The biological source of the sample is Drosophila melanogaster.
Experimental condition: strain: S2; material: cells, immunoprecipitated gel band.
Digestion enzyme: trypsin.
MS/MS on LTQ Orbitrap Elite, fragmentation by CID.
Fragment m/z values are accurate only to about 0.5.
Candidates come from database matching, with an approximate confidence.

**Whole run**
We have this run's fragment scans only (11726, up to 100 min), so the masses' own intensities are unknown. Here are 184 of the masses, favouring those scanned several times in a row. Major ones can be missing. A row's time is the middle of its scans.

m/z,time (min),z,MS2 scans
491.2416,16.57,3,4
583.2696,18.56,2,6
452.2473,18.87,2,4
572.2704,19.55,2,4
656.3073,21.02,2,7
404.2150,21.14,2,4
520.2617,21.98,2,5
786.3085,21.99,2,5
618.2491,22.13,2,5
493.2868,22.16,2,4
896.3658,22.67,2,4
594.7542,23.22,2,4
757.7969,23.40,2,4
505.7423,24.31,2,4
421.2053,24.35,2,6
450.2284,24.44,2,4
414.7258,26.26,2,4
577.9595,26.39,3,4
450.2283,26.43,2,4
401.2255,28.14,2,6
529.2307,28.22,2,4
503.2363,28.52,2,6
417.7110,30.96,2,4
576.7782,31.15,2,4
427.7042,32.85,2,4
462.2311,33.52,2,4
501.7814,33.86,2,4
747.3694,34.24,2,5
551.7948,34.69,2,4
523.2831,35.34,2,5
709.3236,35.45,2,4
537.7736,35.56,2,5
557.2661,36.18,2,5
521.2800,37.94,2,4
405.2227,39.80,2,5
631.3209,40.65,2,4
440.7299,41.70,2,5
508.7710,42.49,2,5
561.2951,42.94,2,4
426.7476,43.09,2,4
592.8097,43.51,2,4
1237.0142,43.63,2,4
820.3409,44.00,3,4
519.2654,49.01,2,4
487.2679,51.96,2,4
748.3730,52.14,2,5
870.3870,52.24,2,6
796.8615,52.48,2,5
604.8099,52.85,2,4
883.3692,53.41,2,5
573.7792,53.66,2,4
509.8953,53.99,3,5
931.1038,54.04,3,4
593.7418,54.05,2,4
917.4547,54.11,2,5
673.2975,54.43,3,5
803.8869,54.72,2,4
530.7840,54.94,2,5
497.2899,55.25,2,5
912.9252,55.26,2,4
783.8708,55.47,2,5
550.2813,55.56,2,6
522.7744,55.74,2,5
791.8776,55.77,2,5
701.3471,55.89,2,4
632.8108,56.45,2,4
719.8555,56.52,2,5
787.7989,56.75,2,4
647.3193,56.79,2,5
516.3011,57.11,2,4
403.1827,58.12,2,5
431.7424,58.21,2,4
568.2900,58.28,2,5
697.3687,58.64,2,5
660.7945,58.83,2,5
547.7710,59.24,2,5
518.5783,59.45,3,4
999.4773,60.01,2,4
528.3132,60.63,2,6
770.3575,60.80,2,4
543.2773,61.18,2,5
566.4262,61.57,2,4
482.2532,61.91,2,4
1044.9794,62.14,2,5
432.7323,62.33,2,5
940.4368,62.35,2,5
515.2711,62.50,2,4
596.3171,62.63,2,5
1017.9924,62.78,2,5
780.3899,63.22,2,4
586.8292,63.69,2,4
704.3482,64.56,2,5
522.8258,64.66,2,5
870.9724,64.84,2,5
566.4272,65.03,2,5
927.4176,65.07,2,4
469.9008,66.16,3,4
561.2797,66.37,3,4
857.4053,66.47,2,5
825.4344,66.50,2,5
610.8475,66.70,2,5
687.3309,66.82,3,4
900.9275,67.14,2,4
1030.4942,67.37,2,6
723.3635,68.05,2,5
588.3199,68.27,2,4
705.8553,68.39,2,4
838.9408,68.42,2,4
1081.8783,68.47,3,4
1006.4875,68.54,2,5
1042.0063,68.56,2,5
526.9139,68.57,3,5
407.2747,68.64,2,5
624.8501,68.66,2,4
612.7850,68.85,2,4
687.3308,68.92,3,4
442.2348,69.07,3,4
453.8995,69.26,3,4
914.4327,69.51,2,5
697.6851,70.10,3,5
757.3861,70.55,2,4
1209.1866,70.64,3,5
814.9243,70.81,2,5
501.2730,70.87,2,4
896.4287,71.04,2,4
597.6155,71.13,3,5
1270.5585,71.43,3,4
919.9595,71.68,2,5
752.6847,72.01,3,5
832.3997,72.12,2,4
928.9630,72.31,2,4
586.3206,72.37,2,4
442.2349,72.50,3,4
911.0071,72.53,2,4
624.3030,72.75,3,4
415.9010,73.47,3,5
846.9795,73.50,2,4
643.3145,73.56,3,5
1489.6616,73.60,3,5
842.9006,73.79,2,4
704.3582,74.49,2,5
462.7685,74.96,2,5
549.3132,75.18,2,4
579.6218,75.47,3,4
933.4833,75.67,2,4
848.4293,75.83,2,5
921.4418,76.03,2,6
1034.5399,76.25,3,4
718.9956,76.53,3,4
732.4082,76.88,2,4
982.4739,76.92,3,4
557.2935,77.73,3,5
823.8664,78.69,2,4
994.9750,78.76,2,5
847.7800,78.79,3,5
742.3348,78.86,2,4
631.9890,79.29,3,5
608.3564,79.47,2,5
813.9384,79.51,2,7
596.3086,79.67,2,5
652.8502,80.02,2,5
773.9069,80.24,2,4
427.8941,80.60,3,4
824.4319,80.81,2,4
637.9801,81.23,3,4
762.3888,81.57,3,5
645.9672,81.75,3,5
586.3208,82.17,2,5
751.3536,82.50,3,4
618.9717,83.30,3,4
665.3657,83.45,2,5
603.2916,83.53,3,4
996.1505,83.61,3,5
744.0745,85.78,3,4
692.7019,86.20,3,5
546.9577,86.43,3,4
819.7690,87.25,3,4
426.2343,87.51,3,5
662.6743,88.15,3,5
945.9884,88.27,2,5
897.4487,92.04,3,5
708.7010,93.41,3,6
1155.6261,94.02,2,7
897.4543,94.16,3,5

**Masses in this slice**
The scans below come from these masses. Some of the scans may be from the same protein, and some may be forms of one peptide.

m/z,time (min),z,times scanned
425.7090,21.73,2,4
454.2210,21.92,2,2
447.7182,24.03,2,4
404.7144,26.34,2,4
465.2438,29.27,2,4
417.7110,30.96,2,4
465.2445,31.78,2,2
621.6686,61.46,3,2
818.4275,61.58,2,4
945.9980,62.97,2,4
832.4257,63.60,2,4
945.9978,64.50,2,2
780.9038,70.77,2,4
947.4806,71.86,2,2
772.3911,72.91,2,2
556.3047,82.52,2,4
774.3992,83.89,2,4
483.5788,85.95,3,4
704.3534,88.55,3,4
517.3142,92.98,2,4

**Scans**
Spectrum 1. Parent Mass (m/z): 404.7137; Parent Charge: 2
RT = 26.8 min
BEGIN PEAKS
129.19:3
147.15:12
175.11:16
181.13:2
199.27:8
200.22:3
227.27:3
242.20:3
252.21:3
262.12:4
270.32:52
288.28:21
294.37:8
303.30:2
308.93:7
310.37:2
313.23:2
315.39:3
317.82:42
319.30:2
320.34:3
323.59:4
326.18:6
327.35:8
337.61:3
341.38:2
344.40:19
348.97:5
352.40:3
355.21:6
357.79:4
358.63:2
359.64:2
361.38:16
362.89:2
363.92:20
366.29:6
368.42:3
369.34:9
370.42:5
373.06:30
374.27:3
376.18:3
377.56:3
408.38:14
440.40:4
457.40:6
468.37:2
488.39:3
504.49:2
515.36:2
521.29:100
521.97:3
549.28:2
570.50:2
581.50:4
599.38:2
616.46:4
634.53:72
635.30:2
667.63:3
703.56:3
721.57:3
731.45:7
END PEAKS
Assignments:
y1-H2O: 129.19
y1 or a2: 147.15
b2: 175.11
b3-H2O: 270.32
b3: 288.28
y2: 294.37
y5++: 317.82
y6++: 361.38
y3: 408.38
b5: 515.36
y4: 521.29
y5: 634.53
y6-H2O: 703.56
y6: 721.57
Best match: SSLINM[+15.9949]K - near certain

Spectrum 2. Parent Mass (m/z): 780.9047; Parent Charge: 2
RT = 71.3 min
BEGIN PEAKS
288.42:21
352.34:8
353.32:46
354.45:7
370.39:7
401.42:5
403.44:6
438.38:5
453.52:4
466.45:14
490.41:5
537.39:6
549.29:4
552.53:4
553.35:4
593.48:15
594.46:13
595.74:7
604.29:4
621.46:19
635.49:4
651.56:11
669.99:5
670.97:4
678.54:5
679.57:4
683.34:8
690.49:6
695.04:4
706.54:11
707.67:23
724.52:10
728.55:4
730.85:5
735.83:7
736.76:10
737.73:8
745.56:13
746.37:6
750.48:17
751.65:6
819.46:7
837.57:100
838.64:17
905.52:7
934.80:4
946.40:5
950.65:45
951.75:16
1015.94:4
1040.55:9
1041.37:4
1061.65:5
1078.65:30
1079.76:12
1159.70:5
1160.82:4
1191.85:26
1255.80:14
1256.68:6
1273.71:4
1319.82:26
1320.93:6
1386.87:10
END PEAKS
Assignments:
y2: 288.42
b3-H2O: 352.34
b3-NH3: 353.32
b3-NH3 M+1: 354.45
b3: 370.39
y3: 403.44
b4-NH3: 466.45
y4: 490.41
b5-H2O: 593.48
y5: 621.46
y11-H2O++: 651.56
b6-H2O: 706.54
b6: 724.52
y6: 750.48
y6 M+1: 751.65
y7-H2O: 819.46
y7: 837.57
y7 M+1: 838.64
y8: 950.65
y8 M+1: 951.75
y9-NH3: 1061.65
y9: 1078.65
y9 M+1: 1079.76
y10: 1191.85
b11-H2O: 1255.80
b11: 1273.71
y11: 1319.82
y11 M+1: 1320.93
b12: 1386.87
Best match: QLQLQISEMSDLR - near certain

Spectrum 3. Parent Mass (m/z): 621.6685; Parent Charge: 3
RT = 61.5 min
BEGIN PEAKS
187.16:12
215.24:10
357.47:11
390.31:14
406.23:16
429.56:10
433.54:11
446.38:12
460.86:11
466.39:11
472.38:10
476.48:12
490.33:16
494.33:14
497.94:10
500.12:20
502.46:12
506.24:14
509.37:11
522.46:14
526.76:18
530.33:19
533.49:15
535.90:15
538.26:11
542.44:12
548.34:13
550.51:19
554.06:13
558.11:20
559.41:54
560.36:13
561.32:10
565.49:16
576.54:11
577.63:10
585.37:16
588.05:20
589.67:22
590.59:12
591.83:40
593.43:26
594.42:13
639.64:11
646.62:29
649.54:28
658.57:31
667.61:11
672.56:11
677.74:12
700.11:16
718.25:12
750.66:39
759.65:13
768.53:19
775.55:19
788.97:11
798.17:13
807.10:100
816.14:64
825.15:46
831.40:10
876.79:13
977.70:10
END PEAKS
Assignments:
a2: 187.16
b2: 215.24
b10++: 494.33
y4: 502.46
b5: 530.33
y5-NH3: 542.44
y5: 559.41
y5 M+1: 560.36
y6: 646.62
y13-H2O++: 658.57
y13++: 667.61
y14++: 718.25
y15++: 768.53
y7: 775.55
y16-H2O++: 816.14
y16++: 825.15
y9: 977.70
Best match: TLLTTPTSATTESGIEIK - near certain

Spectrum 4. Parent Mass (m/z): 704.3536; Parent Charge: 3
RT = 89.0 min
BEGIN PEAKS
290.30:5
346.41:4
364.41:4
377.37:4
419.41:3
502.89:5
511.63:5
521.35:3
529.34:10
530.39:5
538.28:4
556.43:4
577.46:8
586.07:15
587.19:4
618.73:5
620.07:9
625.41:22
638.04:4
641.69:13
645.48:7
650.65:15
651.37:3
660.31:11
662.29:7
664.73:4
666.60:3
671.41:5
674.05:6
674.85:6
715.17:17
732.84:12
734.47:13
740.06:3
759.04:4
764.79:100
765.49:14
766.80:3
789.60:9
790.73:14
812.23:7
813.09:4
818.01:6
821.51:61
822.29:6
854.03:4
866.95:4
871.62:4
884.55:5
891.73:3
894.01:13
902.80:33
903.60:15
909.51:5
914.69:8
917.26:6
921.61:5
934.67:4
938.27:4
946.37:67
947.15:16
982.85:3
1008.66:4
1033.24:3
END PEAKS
Assignments:
y9++: 529.34
y10++: 586.07
y6: 645.48
y11++: 650.65
y12++: 715.17
y13++: 764.79
b13++: 790.73
y15++: 902.80
y16++: 946.37
Best match: GYSYLVEELHM[+15.9949]QLLSNAK - near certain

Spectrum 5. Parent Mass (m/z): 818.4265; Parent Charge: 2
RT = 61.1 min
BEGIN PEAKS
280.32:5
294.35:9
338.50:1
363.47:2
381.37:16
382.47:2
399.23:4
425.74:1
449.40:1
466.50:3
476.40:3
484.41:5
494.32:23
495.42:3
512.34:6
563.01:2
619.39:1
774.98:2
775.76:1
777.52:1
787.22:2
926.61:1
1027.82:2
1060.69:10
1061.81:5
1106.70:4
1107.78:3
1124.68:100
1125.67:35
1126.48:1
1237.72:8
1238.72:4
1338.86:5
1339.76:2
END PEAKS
Assignments:
b3-H2O: 280.32
b4-H2O: 381.37
b4-H2O M+1: 382.47
b4: 399.23
a5: 484.41
b5-H2O: 494.32
b5-H2O M+1: 495.42
b5: 512.34
y10++: 563.01
y9: 1027.82
y10-H2O: 1106.70
y10-H2O M+1: 1107.78
y10: 1124.68
y10 M+1: 1125.67
y11: 1237.72
y11 M+1: 1238.72
y12: 1338.86
y12 M+1: 1339.76
Best match: SPLTIPTTSLTEM[+15.9949]TK - very likely

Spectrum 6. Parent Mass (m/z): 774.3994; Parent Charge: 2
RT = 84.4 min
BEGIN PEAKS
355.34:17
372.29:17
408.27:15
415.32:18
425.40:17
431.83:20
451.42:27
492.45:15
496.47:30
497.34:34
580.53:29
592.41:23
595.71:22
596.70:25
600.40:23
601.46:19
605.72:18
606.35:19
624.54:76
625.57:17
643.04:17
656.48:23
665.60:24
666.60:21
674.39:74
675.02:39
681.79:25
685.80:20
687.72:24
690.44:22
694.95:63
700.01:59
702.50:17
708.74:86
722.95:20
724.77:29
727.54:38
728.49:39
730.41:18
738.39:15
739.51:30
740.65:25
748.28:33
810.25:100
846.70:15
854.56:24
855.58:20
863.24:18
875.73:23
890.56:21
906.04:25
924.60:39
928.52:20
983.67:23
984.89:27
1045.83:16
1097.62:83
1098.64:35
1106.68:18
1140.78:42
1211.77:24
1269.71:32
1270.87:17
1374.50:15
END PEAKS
Assignments:
y3: 425.40
b4: 451.42
y8++: 492.45
y4: 496.47
y5: 624.54
y5 M+1: 625.57
y11++: 674.39
y6: 739.51
y7: 854.56
b8: 924.60
y8: 983.67
y9: 1097.62
y9 M+1: 1098.64
b10-NH3: 1106.68
Best match: VTHLNEDDKAHLR - near certain

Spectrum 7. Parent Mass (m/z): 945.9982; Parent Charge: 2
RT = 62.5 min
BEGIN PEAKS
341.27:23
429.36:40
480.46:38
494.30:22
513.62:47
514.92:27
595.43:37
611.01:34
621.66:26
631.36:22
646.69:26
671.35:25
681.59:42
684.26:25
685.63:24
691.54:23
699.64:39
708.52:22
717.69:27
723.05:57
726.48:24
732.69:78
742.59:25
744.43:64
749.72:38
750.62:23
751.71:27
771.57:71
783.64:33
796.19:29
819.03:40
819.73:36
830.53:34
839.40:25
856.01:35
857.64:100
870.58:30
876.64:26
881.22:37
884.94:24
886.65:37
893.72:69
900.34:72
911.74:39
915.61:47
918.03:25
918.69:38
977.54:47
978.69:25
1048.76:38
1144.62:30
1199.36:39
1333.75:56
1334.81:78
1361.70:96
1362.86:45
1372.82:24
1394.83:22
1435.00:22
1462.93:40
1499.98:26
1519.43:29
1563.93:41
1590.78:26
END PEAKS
Assignments:
b4: 429.36
y6: 646.69
y13++: 681.59
y16++: 839.40
y8: 876.64
y9: 977.54
y9 M+1: 978.69
y10: 1048.76
y13: 1361.70
y13 M+1: 1362.86
y14: 1462.93
y15: 1563.93
Best match: TLLTTPTS[+27.9949]ATTESGIEIK - long shot; else TLLTTPT[+27.9949]SATTESGIEIK - long shot; else TLLT[+27.9949]TPTSATTESGIEIK - long shot
Localization is not certain.

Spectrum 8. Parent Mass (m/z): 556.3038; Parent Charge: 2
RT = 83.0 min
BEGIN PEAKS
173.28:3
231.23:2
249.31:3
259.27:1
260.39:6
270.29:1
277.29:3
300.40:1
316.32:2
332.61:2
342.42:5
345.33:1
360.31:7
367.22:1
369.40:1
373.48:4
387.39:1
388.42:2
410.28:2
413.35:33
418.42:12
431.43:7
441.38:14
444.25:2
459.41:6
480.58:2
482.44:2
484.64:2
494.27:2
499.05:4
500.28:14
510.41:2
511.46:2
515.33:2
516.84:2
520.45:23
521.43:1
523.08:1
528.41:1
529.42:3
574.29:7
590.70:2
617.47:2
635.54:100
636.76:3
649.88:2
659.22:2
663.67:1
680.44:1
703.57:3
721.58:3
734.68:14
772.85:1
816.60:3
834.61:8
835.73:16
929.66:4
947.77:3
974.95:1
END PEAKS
Assignments:
a2: 249.31
y2: 260.39
b2: 277.29
b3-H2O: 360.31
y3: 373.48
y7++: 418.42
b4-H2O: 459.41
y4: 520.45
y4 M+1: 521.43
y5: 635.54
b6-H2O: 721.58
y6: 734.68
b7-H2O: 834.61
y7: 835.73
b8-H2O: 947.77
Best match: EFTVDFLLK - near certain

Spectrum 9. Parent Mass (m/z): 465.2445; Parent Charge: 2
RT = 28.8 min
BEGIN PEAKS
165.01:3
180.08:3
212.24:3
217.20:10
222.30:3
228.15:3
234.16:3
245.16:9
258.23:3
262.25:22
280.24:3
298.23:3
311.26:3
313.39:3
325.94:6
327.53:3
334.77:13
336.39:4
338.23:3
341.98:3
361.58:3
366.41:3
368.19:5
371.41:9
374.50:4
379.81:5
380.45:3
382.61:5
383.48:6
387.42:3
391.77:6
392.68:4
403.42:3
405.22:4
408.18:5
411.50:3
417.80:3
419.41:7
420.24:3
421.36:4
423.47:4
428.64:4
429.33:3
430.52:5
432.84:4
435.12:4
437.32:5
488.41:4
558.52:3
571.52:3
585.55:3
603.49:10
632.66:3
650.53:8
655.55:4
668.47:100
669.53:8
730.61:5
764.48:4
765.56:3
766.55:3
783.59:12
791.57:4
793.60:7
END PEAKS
Assignments:
y2-NH3: 217.20
b2-NH3: 245.16
b2: 262.25
y6++: 334.77
y3: 371.41
b4-NH3: 429.33
y5: 571.52
y6-H2O: 650.53
y6: 668.47
y6 M+1: 669.53
b7: 783.59
Best match: FNPSIHSK - likely

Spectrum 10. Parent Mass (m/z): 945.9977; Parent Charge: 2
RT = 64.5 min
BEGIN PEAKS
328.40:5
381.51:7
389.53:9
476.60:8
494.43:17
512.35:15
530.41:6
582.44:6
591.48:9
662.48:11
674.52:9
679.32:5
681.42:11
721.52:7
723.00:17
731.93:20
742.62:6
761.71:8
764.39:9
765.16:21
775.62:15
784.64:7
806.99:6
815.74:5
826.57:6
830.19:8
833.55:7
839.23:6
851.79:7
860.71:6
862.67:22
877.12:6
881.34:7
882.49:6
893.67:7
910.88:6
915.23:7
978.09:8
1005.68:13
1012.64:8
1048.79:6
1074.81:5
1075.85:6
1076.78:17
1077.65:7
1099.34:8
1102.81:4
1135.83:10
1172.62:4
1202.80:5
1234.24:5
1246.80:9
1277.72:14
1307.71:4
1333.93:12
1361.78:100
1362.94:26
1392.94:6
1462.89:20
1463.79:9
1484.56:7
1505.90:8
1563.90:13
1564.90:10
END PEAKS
Assignments:
b3: 328.40
y3: 389.53
y9-H2O++: 494.43
b5-H2O: 512.35
b5: 530.41
y11++: 582.44
y6: 674.52
y13++: 681.42
y14-H2O++: 723.00
y14++: 731.93
b8: 815.74
y16-H2O++: 830.19
y16++: 839.23
y9: 1005.68
y10: 1076.78
y10 M+1: 1077.65
y12-H2O: 1246.80
y13: 1361.78
y13 M+1: 1362.94
y14: 1462.89
y14 M+1: 1463.79
y15: 1563.90
y15 M+1: 1564.90
Best match: TLLTTPTSATTES[+27.9949]GIEIK - toss-up; else TLLTTPTSATT[+27.9949]ESGIEIK - long shot; else TLLTTPTSAT[+27.9949]TESGIEIK - long shot
Localization is not certain.

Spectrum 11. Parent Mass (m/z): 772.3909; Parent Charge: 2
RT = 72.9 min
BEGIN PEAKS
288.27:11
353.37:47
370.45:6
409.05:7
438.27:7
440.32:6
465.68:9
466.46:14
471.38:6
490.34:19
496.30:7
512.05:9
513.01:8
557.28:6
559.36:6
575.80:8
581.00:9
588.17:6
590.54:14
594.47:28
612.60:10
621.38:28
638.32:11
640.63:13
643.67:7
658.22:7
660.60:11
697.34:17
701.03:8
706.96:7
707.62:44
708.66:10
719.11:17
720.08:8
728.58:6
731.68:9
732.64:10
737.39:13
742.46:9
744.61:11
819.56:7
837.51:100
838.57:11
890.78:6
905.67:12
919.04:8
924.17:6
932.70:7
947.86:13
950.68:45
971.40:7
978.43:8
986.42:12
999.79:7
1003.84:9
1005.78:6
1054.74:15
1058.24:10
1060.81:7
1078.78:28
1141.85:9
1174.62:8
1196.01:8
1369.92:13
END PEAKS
Relative to scan 2, the neutral mass is about 17.03 Da lighter. The peaks in common include that scan's y2, y4, y5, y7, y8 and y9. Moved by the same mass: scan 2's b3 to 353.37, b6 to 707.62, b12 to 1369.92.
Assignments:
y2: 288.27
b3: 353.37
b4: 466.46
y4: 490.34
b5: 594.47
y5: 621.38
y11++: 660.60
b6: 707.62
b6 M+1: 708.66
y7-H2O: 819.56
y7: 837.51
y7 M+1: 838.57
b8-H2O: 905.67
y8-H2O: 932.70
y8: 950.68
b9: 1054.74
y9-H2O: 1060.81
y9: 1078.78
b10: 1141.85
b12: 1369.92
Best match: [-17.0265]-QLQLQISEMSDLR - near certain

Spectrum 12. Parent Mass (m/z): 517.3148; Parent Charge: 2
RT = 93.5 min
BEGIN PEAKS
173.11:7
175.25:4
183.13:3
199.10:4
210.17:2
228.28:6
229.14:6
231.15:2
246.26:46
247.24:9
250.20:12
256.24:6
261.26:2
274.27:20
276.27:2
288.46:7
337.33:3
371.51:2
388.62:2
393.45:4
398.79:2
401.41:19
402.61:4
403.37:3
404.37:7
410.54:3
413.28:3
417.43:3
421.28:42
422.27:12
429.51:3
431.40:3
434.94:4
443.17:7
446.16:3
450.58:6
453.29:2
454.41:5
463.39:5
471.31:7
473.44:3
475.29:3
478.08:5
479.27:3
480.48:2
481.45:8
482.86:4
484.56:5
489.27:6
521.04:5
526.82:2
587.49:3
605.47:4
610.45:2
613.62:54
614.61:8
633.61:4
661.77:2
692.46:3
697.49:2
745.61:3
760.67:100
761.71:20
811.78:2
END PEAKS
Assignments:
y1: 175.25
a2: 246.26
b2-H2O: 256.24
b2: 274.27
y2: 288.46
y3: 401.41
y3 M+1: 402.61
b3: 421.28
b3 M+1: 422.27
y5: 613.62
y5 M+1: 614.61
y6: 760.67
y6 M+1: 761.71
Best match: C[+57.0215]LFVLLLR - very likely

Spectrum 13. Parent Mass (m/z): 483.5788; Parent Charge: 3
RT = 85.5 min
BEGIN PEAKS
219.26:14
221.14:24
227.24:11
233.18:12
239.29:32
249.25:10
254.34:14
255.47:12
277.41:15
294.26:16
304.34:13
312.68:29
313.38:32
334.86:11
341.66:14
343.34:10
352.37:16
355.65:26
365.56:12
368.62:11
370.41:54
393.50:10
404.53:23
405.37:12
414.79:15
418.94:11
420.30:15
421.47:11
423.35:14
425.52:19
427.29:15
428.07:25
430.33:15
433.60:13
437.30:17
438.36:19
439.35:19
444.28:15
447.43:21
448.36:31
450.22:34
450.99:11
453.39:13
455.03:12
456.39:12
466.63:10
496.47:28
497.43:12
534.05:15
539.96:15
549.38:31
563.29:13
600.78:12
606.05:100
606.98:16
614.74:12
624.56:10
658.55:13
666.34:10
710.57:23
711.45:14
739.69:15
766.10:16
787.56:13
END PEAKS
Against scan 6, this peptide measures about 99.07 Da lighter. The peaks in common include that scan's y3, y4, y5 and y6. Shifted by that mass: that scan's b4 to 352.37 (b3 here).
Assignments:
b2: 239.29
b3: 352.37
y6++: 370.41
y3: 425.52
y7++: 428.07
b4-H2O: 448.36
y11+++: 450.22
y4: 496.47
y4 M+1: 497.43
y9++: 549.38
y10++: 606.05
y5: 624.56
b6: 710.57
y6: 739.69
Best match: THLNEDDKAHLR - near certain

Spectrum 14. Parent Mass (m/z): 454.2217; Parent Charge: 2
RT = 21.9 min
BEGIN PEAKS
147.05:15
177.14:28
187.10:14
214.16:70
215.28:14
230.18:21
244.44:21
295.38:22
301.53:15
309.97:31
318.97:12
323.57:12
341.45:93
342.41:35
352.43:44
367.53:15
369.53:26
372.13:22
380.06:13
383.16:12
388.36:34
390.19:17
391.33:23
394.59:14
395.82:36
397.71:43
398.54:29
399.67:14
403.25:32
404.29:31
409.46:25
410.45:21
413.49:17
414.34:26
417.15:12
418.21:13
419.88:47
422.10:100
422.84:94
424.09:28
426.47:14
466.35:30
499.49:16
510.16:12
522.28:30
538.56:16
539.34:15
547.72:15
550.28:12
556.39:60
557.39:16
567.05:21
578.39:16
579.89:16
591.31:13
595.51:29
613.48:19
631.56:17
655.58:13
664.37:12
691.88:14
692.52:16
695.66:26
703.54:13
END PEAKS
Assignments:
a1: 177.14
y2: 244.44
y3: 341.45
b2 or y6++: 352.43
b3: 466.35
y5: 556.39
y5 M+1: 557.39
b5: 664.37
y6: 703.54
Best match: [+57.0215]-FM[+15.9949]NTPPK - toss-up

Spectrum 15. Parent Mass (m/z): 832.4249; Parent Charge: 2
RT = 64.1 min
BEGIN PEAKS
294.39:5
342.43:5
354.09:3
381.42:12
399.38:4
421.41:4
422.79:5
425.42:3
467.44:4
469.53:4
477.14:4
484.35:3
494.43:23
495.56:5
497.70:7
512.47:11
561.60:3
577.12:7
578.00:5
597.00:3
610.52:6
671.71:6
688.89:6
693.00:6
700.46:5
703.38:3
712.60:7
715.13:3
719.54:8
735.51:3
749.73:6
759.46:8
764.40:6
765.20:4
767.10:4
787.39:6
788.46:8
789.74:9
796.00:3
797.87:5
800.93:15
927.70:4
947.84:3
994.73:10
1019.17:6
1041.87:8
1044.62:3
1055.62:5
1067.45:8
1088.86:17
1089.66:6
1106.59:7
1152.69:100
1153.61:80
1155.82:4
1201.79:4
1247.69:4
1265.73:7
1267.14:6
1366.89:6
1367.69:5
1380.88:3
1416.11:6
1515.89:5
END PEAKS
Assignments:
b4-H2O: 381.42
b4: 399.38
a5: 484.35
b5-H2O: 494.43
b5-H2O M+1: 495.56
b5: 512.47
y10++: 577.12
b10-NH3: 994.73
y9: 1055.62
y10: 1152.69
y10 M+1: 1153.61
y11-H2O: 1247.69
y11: 1265.73
y12: 1366.89
y12 M+1: 1367.69
Best match: SPLTIPTTSLTEM[+15.9949]T[+27.9949]K - long shot; else SPLTIPTTSLT[+27.9949]EM[+15.9949]TK - long shot; else SPLTIPTTS[+27.9949]LTEM[+15.9949]TK - long shot
Localization is not certain.

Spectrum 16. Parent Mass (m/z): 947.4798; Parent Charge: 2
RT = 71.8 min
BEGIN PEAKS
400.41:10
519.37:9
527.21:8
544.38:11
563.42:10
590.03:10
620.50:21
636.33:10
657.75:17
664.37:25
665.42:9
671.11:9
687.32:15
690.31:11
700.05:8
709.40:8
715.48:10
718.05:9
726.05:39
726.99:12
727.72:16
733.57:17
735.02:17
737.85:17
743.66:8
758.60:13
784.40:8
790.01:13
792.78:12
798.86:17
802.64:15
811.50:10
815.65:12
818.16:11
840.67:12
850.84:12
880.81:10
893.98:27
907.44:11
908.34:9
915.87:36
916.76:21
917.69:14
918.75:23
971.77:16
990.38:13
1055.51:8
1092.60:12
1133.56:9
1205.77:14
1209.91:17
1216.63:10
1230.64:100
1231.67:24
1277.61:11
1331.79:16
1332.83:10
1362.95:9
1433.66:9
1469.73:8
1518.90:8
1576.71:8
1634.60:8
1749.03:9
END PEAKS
Assignments:
b5: 563.42
a6: 636.33
b6: 664.37
b6 M+1: 665.42
y6: 687.32
y13-H2O++: 726.05
a7: 733.57
y13++: 735.02
y7-H2O: 784.40
y14++: 798.86
y7: 802.64
b15++: 818.16
b10: 1092.60
y10: 1133.56
y11: 1230.64
y11 M+1: 1231.67
y12: 1331.79
y12 M+1: 1332.83
Best match: [+27.9949]-GLVQHTPTDDDISNLLK - likely

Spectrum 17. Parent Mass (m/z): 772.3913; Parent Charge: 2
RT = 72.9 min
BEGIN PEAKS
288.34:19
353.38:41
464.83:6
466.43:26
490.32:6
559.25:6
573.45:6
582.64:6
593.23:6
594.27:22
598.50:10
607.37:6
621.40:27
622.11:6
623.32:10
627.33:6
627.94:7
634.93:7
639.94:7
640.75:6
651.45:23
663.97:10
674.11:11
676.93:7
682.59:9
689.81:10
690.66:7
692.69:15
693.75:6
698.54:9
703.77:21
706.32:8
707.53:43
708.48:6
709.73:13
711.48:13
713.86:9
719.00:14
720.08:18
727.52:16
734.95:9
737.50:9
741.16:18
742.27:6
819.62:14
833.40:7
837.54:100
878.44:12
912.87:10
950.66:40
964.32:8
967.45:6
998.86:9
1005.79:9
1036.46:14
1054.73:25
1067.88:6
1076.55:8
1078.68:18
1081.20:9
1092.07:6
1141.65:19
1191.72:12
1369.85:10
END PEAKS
Same precursor as scan 11 and at about the same time. Shared peaks include that scan's b10, b12, y2, y4, y5, y7, y8 and y9.
Assignments:
y2: 288.34
b3: 353.38
b4: 466.43
y4: 490.32
y5: 621.40
b6: 707.53
b6 M+1: 708.48
y7: 837.54
y8: 950.66
b9: 1054.73
y9: 1078.68
b10: 1141.65
y10: 1191.72
b12: 1369.85
Best match: [-17.0265]-QLQLQISEMSDLR - near certain

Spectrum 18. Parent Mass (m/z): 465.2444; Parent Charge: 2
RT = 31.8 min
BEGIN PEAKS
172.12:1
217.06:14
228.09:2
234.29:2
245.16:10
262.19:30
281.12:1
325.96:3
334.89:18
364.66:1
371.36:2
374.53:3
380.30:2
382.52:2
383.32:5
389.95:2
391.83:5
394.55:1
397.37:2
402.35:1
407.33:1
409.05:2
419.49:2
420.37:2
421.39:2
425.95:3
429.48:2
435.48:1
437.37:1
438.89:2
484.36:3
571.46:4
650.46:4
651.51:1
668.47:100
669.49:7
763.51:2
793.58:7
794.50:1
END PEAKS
Assignments:
y2-NH3: 217.06
b2-NH3: 245.16
b2: 262.19
y6-H2O++: 325.96
y6++: 334.89
y7++: 391.83
y4: 484.36
y5: 571.46
y6-H2O: 650.46
y6: 668.47
y6 M+1: 669.49
Best match: FNPSIHSK - near certain

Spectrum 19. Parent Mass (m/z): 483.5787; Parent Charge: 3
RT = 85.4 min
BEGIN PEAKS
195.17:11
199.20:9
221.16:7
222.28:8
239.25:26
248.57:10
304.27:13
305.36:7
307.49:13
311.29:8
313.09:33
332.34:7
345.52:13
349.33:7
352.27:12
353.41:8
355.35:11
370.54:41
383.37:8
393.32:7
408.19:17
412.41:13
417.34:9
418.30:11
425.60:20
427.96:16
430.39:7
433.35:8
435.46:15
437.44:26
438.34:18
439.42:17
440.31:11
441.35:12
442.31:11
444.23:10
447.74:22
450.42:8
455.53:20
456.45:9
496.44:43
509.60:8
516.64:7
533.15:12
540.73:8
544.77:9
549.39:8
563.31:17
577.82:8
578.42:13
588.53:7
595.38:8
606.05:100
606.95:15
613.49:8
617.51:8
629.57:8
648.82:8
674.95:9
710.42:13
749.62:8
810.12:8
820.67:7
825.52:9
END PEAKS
The same precursor as scan 13 and at about the same time. Shared peaks include scan 13's b2, b3, b6, y4, y6++, y7++, y9++ and y10++.
Assignments:
b2-H2O: 221.16
b2: 239.25
y5++: 313.09
b3: 352.27
y6++: 370.54
y7++: 427.96
y4: 496.44
y9++: 549.39
b5: 595.38
y10++: 606.05
b6: 710.42
b7: 825.52
Best match: THLNEDDKAHLR - near certain

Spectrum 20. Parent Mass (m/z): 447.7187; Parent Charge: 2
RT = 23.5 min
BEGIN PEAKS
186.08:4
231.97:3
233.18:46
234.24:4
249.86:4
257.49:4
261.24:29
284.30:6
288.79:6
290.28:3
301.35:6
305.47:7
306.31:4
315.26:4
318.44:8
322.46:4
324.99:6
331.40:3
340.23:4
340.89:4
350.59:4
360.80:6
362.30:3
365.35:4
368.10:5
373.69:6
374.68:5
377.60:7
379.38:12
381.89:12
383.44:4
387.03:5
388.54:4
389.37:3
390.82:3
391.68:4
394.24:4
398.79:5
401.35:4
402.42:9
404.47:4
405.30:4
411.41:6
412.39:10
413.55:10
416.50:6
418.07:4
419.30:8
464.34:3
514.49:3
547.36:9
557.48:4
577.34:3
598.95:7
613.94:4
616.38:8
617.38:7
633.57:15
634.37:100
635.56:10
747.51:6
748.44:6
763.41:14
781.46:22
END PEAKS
Assignments:
a2: 233.18
y2 or b2: 261.24
y5: 547.36
b5: 577.34
b6-H2O or y6-H2O: 616.38
y6: 634.37
y6 M+1: 635.56
b7: 748.44
y7-H2O: 763.41
y7: 781.46
Best match: LFSNN[+0.9840]GNK - likely; else LFSNNGN[+0.9840]K - long shot
Localization is not certain.

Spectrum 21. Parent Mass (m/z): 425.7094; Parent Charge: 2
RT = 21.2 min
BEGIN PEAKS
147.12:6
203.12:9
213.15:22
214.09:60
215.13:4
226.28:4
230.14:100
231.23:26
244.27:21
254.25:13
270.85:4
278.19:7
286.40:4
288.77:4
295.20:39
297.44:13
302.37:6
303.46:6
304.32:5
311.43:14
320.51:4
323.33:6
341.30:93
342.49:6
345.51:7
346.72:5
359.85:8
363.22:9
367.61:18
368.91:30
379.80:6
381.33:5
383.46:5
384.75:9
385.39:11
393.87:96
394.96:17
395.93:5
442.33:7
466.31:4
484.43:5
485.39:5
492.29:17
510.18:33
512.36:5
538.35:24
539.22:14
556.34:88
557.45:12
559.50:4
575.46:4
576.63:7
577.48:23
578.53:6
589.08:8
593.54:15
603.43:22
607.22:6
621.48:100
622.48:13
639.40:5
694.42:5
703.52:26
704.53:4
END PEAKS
Assignments:
y1: 147.12
y2-H2O: 226.28
y2: 244.27
b2: 295.20
y3-H2O: 323.33
y3: 341.30
a3: 381.33
y4: 442.33
b4-H2O: 492.29
b4: 510.18
y5-H2O: 538.35
y5: 556.34
y5 M+1: 557.45
y6: 703.52
y6 M+1: 704.53
Best match: FM[+15.9949]NTPPK - near certain

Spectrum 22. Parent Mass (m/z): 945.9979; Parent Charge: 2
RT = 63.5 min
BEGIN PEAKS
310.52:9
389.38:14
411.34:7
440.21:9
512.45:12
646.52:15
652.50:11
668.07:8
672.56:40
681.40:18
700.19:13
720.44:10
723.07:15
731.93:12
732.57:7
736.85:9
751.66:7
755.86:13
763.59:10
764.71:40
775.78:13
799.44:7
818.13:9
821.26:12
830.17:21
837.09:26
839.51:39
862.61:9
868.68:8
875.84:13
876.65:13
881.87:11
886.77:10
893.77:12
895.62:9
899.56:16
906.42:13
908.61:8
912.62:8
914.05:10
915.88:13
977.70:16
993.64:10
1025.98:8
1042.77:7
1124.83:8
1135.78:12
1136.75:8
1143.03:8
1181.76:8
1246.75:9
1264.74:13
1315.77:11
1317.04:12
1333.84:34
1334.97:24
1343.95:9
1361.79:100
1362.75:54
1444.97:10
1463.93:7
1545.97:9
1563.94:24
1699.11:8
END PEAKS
Compared with scan 3, this peptide measures about 28.00 Da heavier. Recurring here: scan 3's y6 and y9. Shifted by that mass, divided by the ion's charge: that scan's y13++ to 681.40, y14++ to 731.93.
Assignments:
y3: 389.38
b4-H2O: 411.34
b5-H2O: 512.45
y6: 646.52
y13-H2O++: 672.56
y13++: 681.40
y14++: 731.93
y8: 876.65
y17++: 895.62
y9: 977.70
y11: 1135.78
y11 M+1: 1136.75
y12-H2O: 1246.75
y12: 1264.74
y13: 1361.79
y13 M+1: 1362.75
y15-H2O: 1545.97
y15: 1563.94
Best match: TLLTTPT[+27.9949]SATTESGIEIK - likely; else TLLTTPTS[+27.9949]ATTESGIEIK - long shot
Localization is not certain.

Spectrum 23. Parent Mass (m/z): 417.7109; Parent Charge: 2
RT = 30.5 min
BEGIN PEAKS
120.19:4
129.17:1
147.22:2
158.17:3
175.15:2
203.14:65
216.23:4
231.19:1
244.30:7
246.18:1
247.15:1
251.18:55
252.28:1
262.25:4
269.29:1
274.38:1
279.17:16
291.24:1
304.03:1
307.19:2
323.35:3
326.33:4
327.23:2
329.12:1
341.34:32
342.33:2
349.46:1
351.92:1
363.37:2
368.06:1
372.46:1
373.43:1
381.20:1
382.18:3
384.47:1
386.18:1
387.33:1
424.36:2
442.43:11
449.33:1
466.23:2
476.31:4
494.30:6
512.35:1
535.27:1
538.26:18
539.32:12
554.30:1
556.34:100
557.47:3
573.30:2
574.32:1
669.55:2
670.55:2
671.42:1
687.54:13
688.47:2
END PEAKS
Relative to scan 21, the neutral mass is about 16.00 Da lighter. The peaks in common include that scan's y1, y2, y3, y4 and y5. Moved by the same mass: that scan's b2 to 279.17, b4 to 494.30, y6 to 687.54.
Assignments:
y1: 147.22
y2: 244.30
a2: 251.18
b2: 279.17
y3-H2O: 323.35
y3: 341.34
y4-H2O: 424.36
y4: 442.43
a4: 466.23
b4-H2O: 476.31
b4: 494.30
y5: 556.34
y5 M+1: 557.47
y6-H2O: 669.55
y6: 687.54
Best match: FMNTPPK - near certain

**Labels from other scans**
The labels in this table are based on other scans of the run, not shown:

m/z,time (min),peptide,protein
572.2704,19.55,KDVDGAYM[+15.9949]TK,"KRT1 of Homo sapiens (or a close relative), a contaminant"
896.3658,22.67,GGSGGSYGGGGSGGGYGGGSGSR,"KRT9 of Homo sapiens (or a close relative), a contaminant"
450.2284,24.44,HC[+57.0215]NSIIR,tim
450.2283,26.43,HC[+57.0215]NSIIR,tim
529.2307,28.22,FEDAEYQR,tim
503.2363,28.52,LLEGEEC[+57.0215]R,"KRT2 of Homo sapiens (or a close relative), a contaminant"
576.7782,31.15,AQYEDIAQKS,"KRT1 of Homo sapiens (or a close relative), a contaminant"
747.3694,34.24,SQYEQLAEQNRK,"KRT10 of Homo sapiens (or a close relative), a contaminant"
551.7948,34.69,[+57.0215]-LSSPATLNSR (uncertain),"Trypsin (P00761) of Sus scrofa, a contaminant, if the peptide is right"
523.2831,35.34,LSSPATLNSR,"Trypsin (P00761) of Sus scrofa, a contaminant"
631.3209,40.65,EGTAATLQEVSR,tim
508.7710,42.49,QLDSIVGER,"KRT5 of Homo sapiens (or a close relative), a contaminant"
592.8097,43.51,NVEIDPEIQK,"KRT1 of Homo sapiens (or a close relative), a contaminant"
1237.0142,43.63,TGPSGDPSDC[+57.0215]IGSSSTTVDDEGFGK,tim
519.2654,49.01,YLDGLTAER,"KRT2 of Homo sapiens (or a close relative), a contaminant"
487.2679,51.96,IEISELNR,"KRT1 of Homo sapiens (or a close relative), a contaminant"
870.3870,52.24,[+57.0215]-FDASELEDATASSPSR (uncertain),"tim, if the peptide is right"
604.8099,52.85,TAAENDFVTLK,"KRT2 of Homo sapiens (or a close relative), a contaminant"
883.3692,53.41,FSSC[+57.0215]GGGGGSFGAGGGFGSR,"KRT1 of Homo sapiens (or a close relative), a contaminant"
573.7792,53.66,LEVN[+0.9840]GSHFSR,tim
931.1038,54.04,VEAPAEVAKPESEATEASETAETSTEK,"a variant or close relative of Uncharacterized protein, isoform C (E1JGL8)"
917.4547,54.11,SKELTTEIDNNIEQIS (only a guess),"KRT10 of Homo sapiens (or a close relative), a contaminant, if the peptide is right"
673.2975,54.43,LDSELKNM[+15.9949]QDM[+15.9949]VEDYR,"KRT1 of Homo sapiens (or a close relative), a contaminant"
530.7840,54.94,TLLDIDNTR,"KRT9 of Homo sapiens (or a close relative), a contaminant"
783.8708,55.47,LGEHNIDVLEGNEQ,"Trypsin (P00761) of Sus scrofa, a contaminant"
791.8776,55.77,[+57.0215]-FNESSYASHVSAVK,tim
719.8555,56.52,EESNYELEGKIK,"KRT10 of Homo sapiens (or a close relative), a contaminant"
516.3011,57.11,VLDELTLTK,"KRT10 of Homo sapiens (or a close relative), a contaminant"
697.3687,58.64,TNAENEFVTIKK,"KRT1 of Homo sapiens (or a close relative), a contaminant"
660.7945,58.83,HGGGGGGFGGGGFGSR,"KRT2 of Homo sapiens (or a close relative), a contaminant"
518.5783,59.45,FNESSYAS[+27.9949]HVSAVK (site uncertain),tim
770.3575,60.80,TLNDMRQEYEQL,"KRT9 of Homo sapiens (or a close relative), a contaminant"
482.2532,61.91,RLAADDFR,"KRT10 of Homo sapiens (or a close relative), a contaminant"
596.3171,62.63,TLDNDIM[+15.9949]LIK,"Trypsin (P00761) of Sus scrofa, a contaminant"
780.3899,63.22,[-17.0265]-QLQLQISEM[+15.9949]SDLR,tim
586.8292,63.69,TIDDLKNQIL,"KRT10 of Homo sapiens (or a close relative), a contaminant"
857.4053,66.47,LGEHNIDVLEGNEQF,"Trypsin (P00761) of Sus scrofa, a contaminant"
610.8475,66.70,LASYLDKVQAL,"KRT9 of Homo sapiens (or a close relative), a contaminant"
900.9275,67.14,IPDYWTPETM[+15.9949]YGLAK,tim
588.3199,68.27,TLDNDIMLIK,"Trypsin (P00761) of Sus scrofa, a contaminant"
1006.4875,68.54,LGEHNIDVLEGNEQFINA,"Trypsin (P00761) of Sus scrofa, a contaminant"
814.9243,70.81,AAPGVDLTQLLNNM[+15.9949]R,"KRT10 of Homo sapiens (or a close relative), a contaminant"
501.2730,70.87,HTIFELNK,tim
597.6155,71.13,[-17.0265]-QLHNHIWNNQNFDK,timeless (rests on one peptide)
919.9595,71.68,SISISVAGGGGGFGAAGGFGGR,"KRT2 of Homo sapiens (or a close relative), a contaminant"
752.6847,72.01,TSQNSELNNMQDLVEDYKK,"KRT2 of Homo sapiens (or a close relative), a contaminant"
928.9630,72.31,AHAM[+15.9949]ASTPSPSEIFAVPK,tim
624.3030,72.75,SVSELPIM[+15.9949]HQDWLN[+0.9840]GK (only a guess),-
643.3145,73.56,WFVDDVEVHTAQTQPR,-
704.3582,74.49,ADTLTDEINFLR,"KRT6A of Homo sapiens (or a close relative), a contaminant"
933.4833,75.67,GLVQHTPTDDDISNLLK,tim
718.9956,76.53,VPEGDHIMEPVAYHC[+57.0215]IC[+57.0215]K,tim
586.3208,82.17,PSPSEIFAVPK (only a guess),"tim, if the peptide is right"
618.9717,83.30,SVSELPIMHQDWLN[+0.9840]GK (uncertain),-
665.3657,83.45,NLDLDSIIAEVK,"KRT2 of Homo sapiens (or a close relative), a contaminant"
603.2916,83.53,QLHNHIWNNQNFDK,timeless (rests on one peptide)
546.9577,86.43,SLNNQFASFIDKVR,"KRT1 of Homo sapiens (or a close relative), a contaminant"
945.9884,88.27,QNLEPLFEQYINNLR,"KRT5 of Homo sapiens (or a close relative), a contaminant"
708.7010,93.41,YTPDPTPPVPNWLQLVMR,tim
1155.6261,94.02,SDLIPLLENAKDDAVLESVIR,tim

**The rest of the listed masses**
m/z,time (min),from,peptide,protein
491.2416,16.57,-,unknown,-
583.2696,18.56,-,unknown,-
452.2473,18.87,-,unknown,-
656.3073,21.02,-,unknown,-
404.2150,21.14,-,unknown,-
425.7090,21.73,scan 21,FM[+15.9949]NTPPK,tim
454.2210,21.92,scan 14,[+57.0215]-FM[+15.9949]NTPPK (uncertain),"tim, if the peptide is right"
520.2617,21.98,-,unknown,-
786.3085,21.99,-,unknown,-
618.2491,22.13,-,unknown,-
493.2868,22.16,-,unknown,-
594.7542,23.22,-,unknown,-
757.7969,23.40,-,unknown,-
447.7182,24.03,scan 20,LFSNN[+0.9840]GNK (site uncertain),tim
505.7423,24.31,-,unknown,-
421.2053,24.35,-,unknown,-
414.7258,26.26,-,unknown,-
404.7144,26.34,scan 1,SSLINM[+15.9949]K,tim
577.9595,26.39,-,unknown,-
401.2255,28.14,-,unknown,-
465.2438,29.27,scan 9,FNPSIHSK (uncertain),"tim, if the peptide is right"
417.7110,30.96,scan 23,FMNTPPK,tim
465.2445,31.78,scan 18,FNPSIHSK,tim
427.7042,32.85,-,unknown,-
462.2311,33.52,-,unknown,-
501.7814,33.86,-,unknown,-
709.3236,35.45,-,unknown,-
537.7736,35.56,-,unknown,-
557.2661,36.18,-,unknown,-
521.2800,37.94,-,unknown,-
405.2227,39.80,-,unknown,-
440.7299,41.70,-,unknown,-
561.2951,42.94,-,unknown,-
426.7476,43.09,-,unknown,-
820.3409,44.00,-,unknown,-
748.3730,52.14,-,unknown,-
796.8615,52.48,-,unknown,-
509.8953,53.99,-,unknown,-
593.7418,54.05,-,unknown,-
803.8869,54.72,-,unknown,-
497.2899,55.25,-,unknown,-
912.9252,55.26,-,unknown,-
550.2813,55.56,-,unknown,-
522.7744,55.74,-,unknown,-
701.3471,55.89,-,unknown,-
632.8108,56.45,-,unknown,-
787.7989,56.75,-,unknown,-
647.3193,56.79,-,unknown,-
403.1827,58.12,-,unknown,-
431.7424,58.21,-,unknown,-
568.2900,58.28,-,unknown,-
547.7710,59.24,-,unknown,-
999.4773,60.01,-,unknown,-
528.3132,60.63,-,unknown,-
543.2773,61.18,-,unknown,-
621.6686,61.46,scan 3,TLLTTPTSATTESGIEIK,tim
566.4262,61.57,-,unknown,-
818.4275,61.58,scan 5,SPLTIPTTSLTEM[+15.9949]TK,tim
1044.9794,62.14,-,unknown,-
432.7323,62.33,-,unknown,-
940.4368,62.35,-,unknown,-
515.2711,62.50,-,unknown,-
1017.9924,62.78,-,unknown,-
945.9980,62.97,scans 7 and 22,TLLTTPT[+27.9949]SATTESGIEIK (site uncertain),tim
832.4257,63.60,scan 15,SPLTIPTTSLTEM[+15.9949]T[+27.9949]K (only a guess),"tim, if the peptide is right"
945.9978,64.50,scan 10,TLLTTPTSATTES[+27.9949]GIEIK (site uncertain),tim
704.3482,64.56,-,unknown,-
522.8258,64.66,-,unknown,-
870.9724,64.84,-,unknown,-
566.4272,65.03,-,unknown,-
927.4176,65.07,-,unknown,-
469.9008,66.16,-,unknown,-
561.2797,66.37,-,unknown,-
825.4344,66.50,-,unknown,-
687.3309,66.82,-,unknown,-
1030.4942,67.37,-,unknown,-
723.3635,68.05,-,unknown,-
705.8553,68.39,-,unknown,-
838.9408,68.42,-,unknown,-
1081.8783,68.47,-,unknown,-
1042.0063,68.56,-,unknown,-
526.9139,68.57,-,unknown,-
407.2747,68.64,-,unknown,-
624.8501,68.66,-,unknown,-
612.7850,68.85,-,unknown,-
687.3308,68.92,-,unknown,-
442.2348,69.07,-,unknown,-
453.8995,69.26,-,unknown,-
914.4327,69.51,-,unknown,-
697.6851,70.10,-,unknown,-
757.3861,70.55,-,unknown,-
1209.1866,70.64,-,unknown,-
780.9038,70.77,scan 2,QLQLQISEMSDLR,tim
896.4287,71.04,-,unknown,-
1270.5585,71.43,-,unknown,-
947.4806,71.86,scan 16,[+27.9949]-GLVQHTPTDDDISNLLK (uncertain),"tim, if the peptide is right"
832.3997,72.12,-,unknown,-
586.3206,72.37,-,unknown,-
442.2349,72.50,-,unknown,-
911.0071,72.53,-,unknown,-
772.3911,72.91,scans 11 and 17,[-17.0265]-QLQLQISEMSDLR,tim
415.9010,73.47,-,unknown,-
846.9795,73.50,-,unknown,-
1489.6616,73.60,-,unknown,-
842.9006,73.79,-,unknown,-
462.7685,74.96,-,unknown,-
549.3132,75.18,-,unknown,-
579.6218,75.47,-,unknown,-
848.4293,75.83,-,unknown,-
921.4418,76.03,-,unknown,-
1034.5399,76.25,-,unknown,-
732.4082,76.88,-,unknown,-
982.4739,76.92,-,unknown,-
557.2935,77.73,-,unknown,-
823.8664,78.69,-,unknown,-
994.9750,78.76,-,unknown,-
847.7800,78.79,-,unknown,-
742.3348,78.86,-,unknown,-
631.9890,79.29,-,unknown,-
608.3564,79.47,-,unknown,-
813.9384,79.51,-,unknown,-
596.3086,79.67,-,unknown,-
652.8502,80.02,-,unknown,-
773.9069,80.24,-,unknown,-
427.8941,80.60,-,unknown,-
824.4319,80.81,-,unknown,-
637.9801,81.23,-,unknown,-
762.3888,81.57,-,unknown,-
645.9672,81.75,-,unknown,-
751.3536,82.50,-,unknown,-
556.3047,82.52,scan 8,EFTVDFLLK,tim
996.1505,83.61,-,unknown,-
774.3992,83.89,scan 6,VTHLNEDDKAHLR,tim
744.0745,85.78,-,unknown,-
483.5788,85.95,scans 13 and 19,THLNEDDKAHLR,tim
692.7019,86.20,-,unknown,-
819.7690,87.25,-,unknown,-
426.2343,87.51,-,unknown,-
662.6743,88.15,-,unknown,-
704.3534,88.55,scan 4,GYSYLVEELHM[+15.9949]QLLSNAK,tim
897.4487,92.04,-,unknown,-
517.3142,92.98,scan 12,C[+57.0215]LFVLLLR,tim
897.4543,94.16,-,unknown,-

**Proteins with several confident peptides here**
- Scans 1, 2, 3, 4, 5, 6, 8, 10, 11, 12, 13, 17, 18, 19, 20, 21, 22 and 23: 12 peptides of Protein timeless (tim, P49021). These scans cover residues 563-569, 587-613, 703-736, 738-745, 861-882, 921-928 and 964-981 of its 1398 residues. Scans 7, 9, 14, 15 and 16 may belong here too.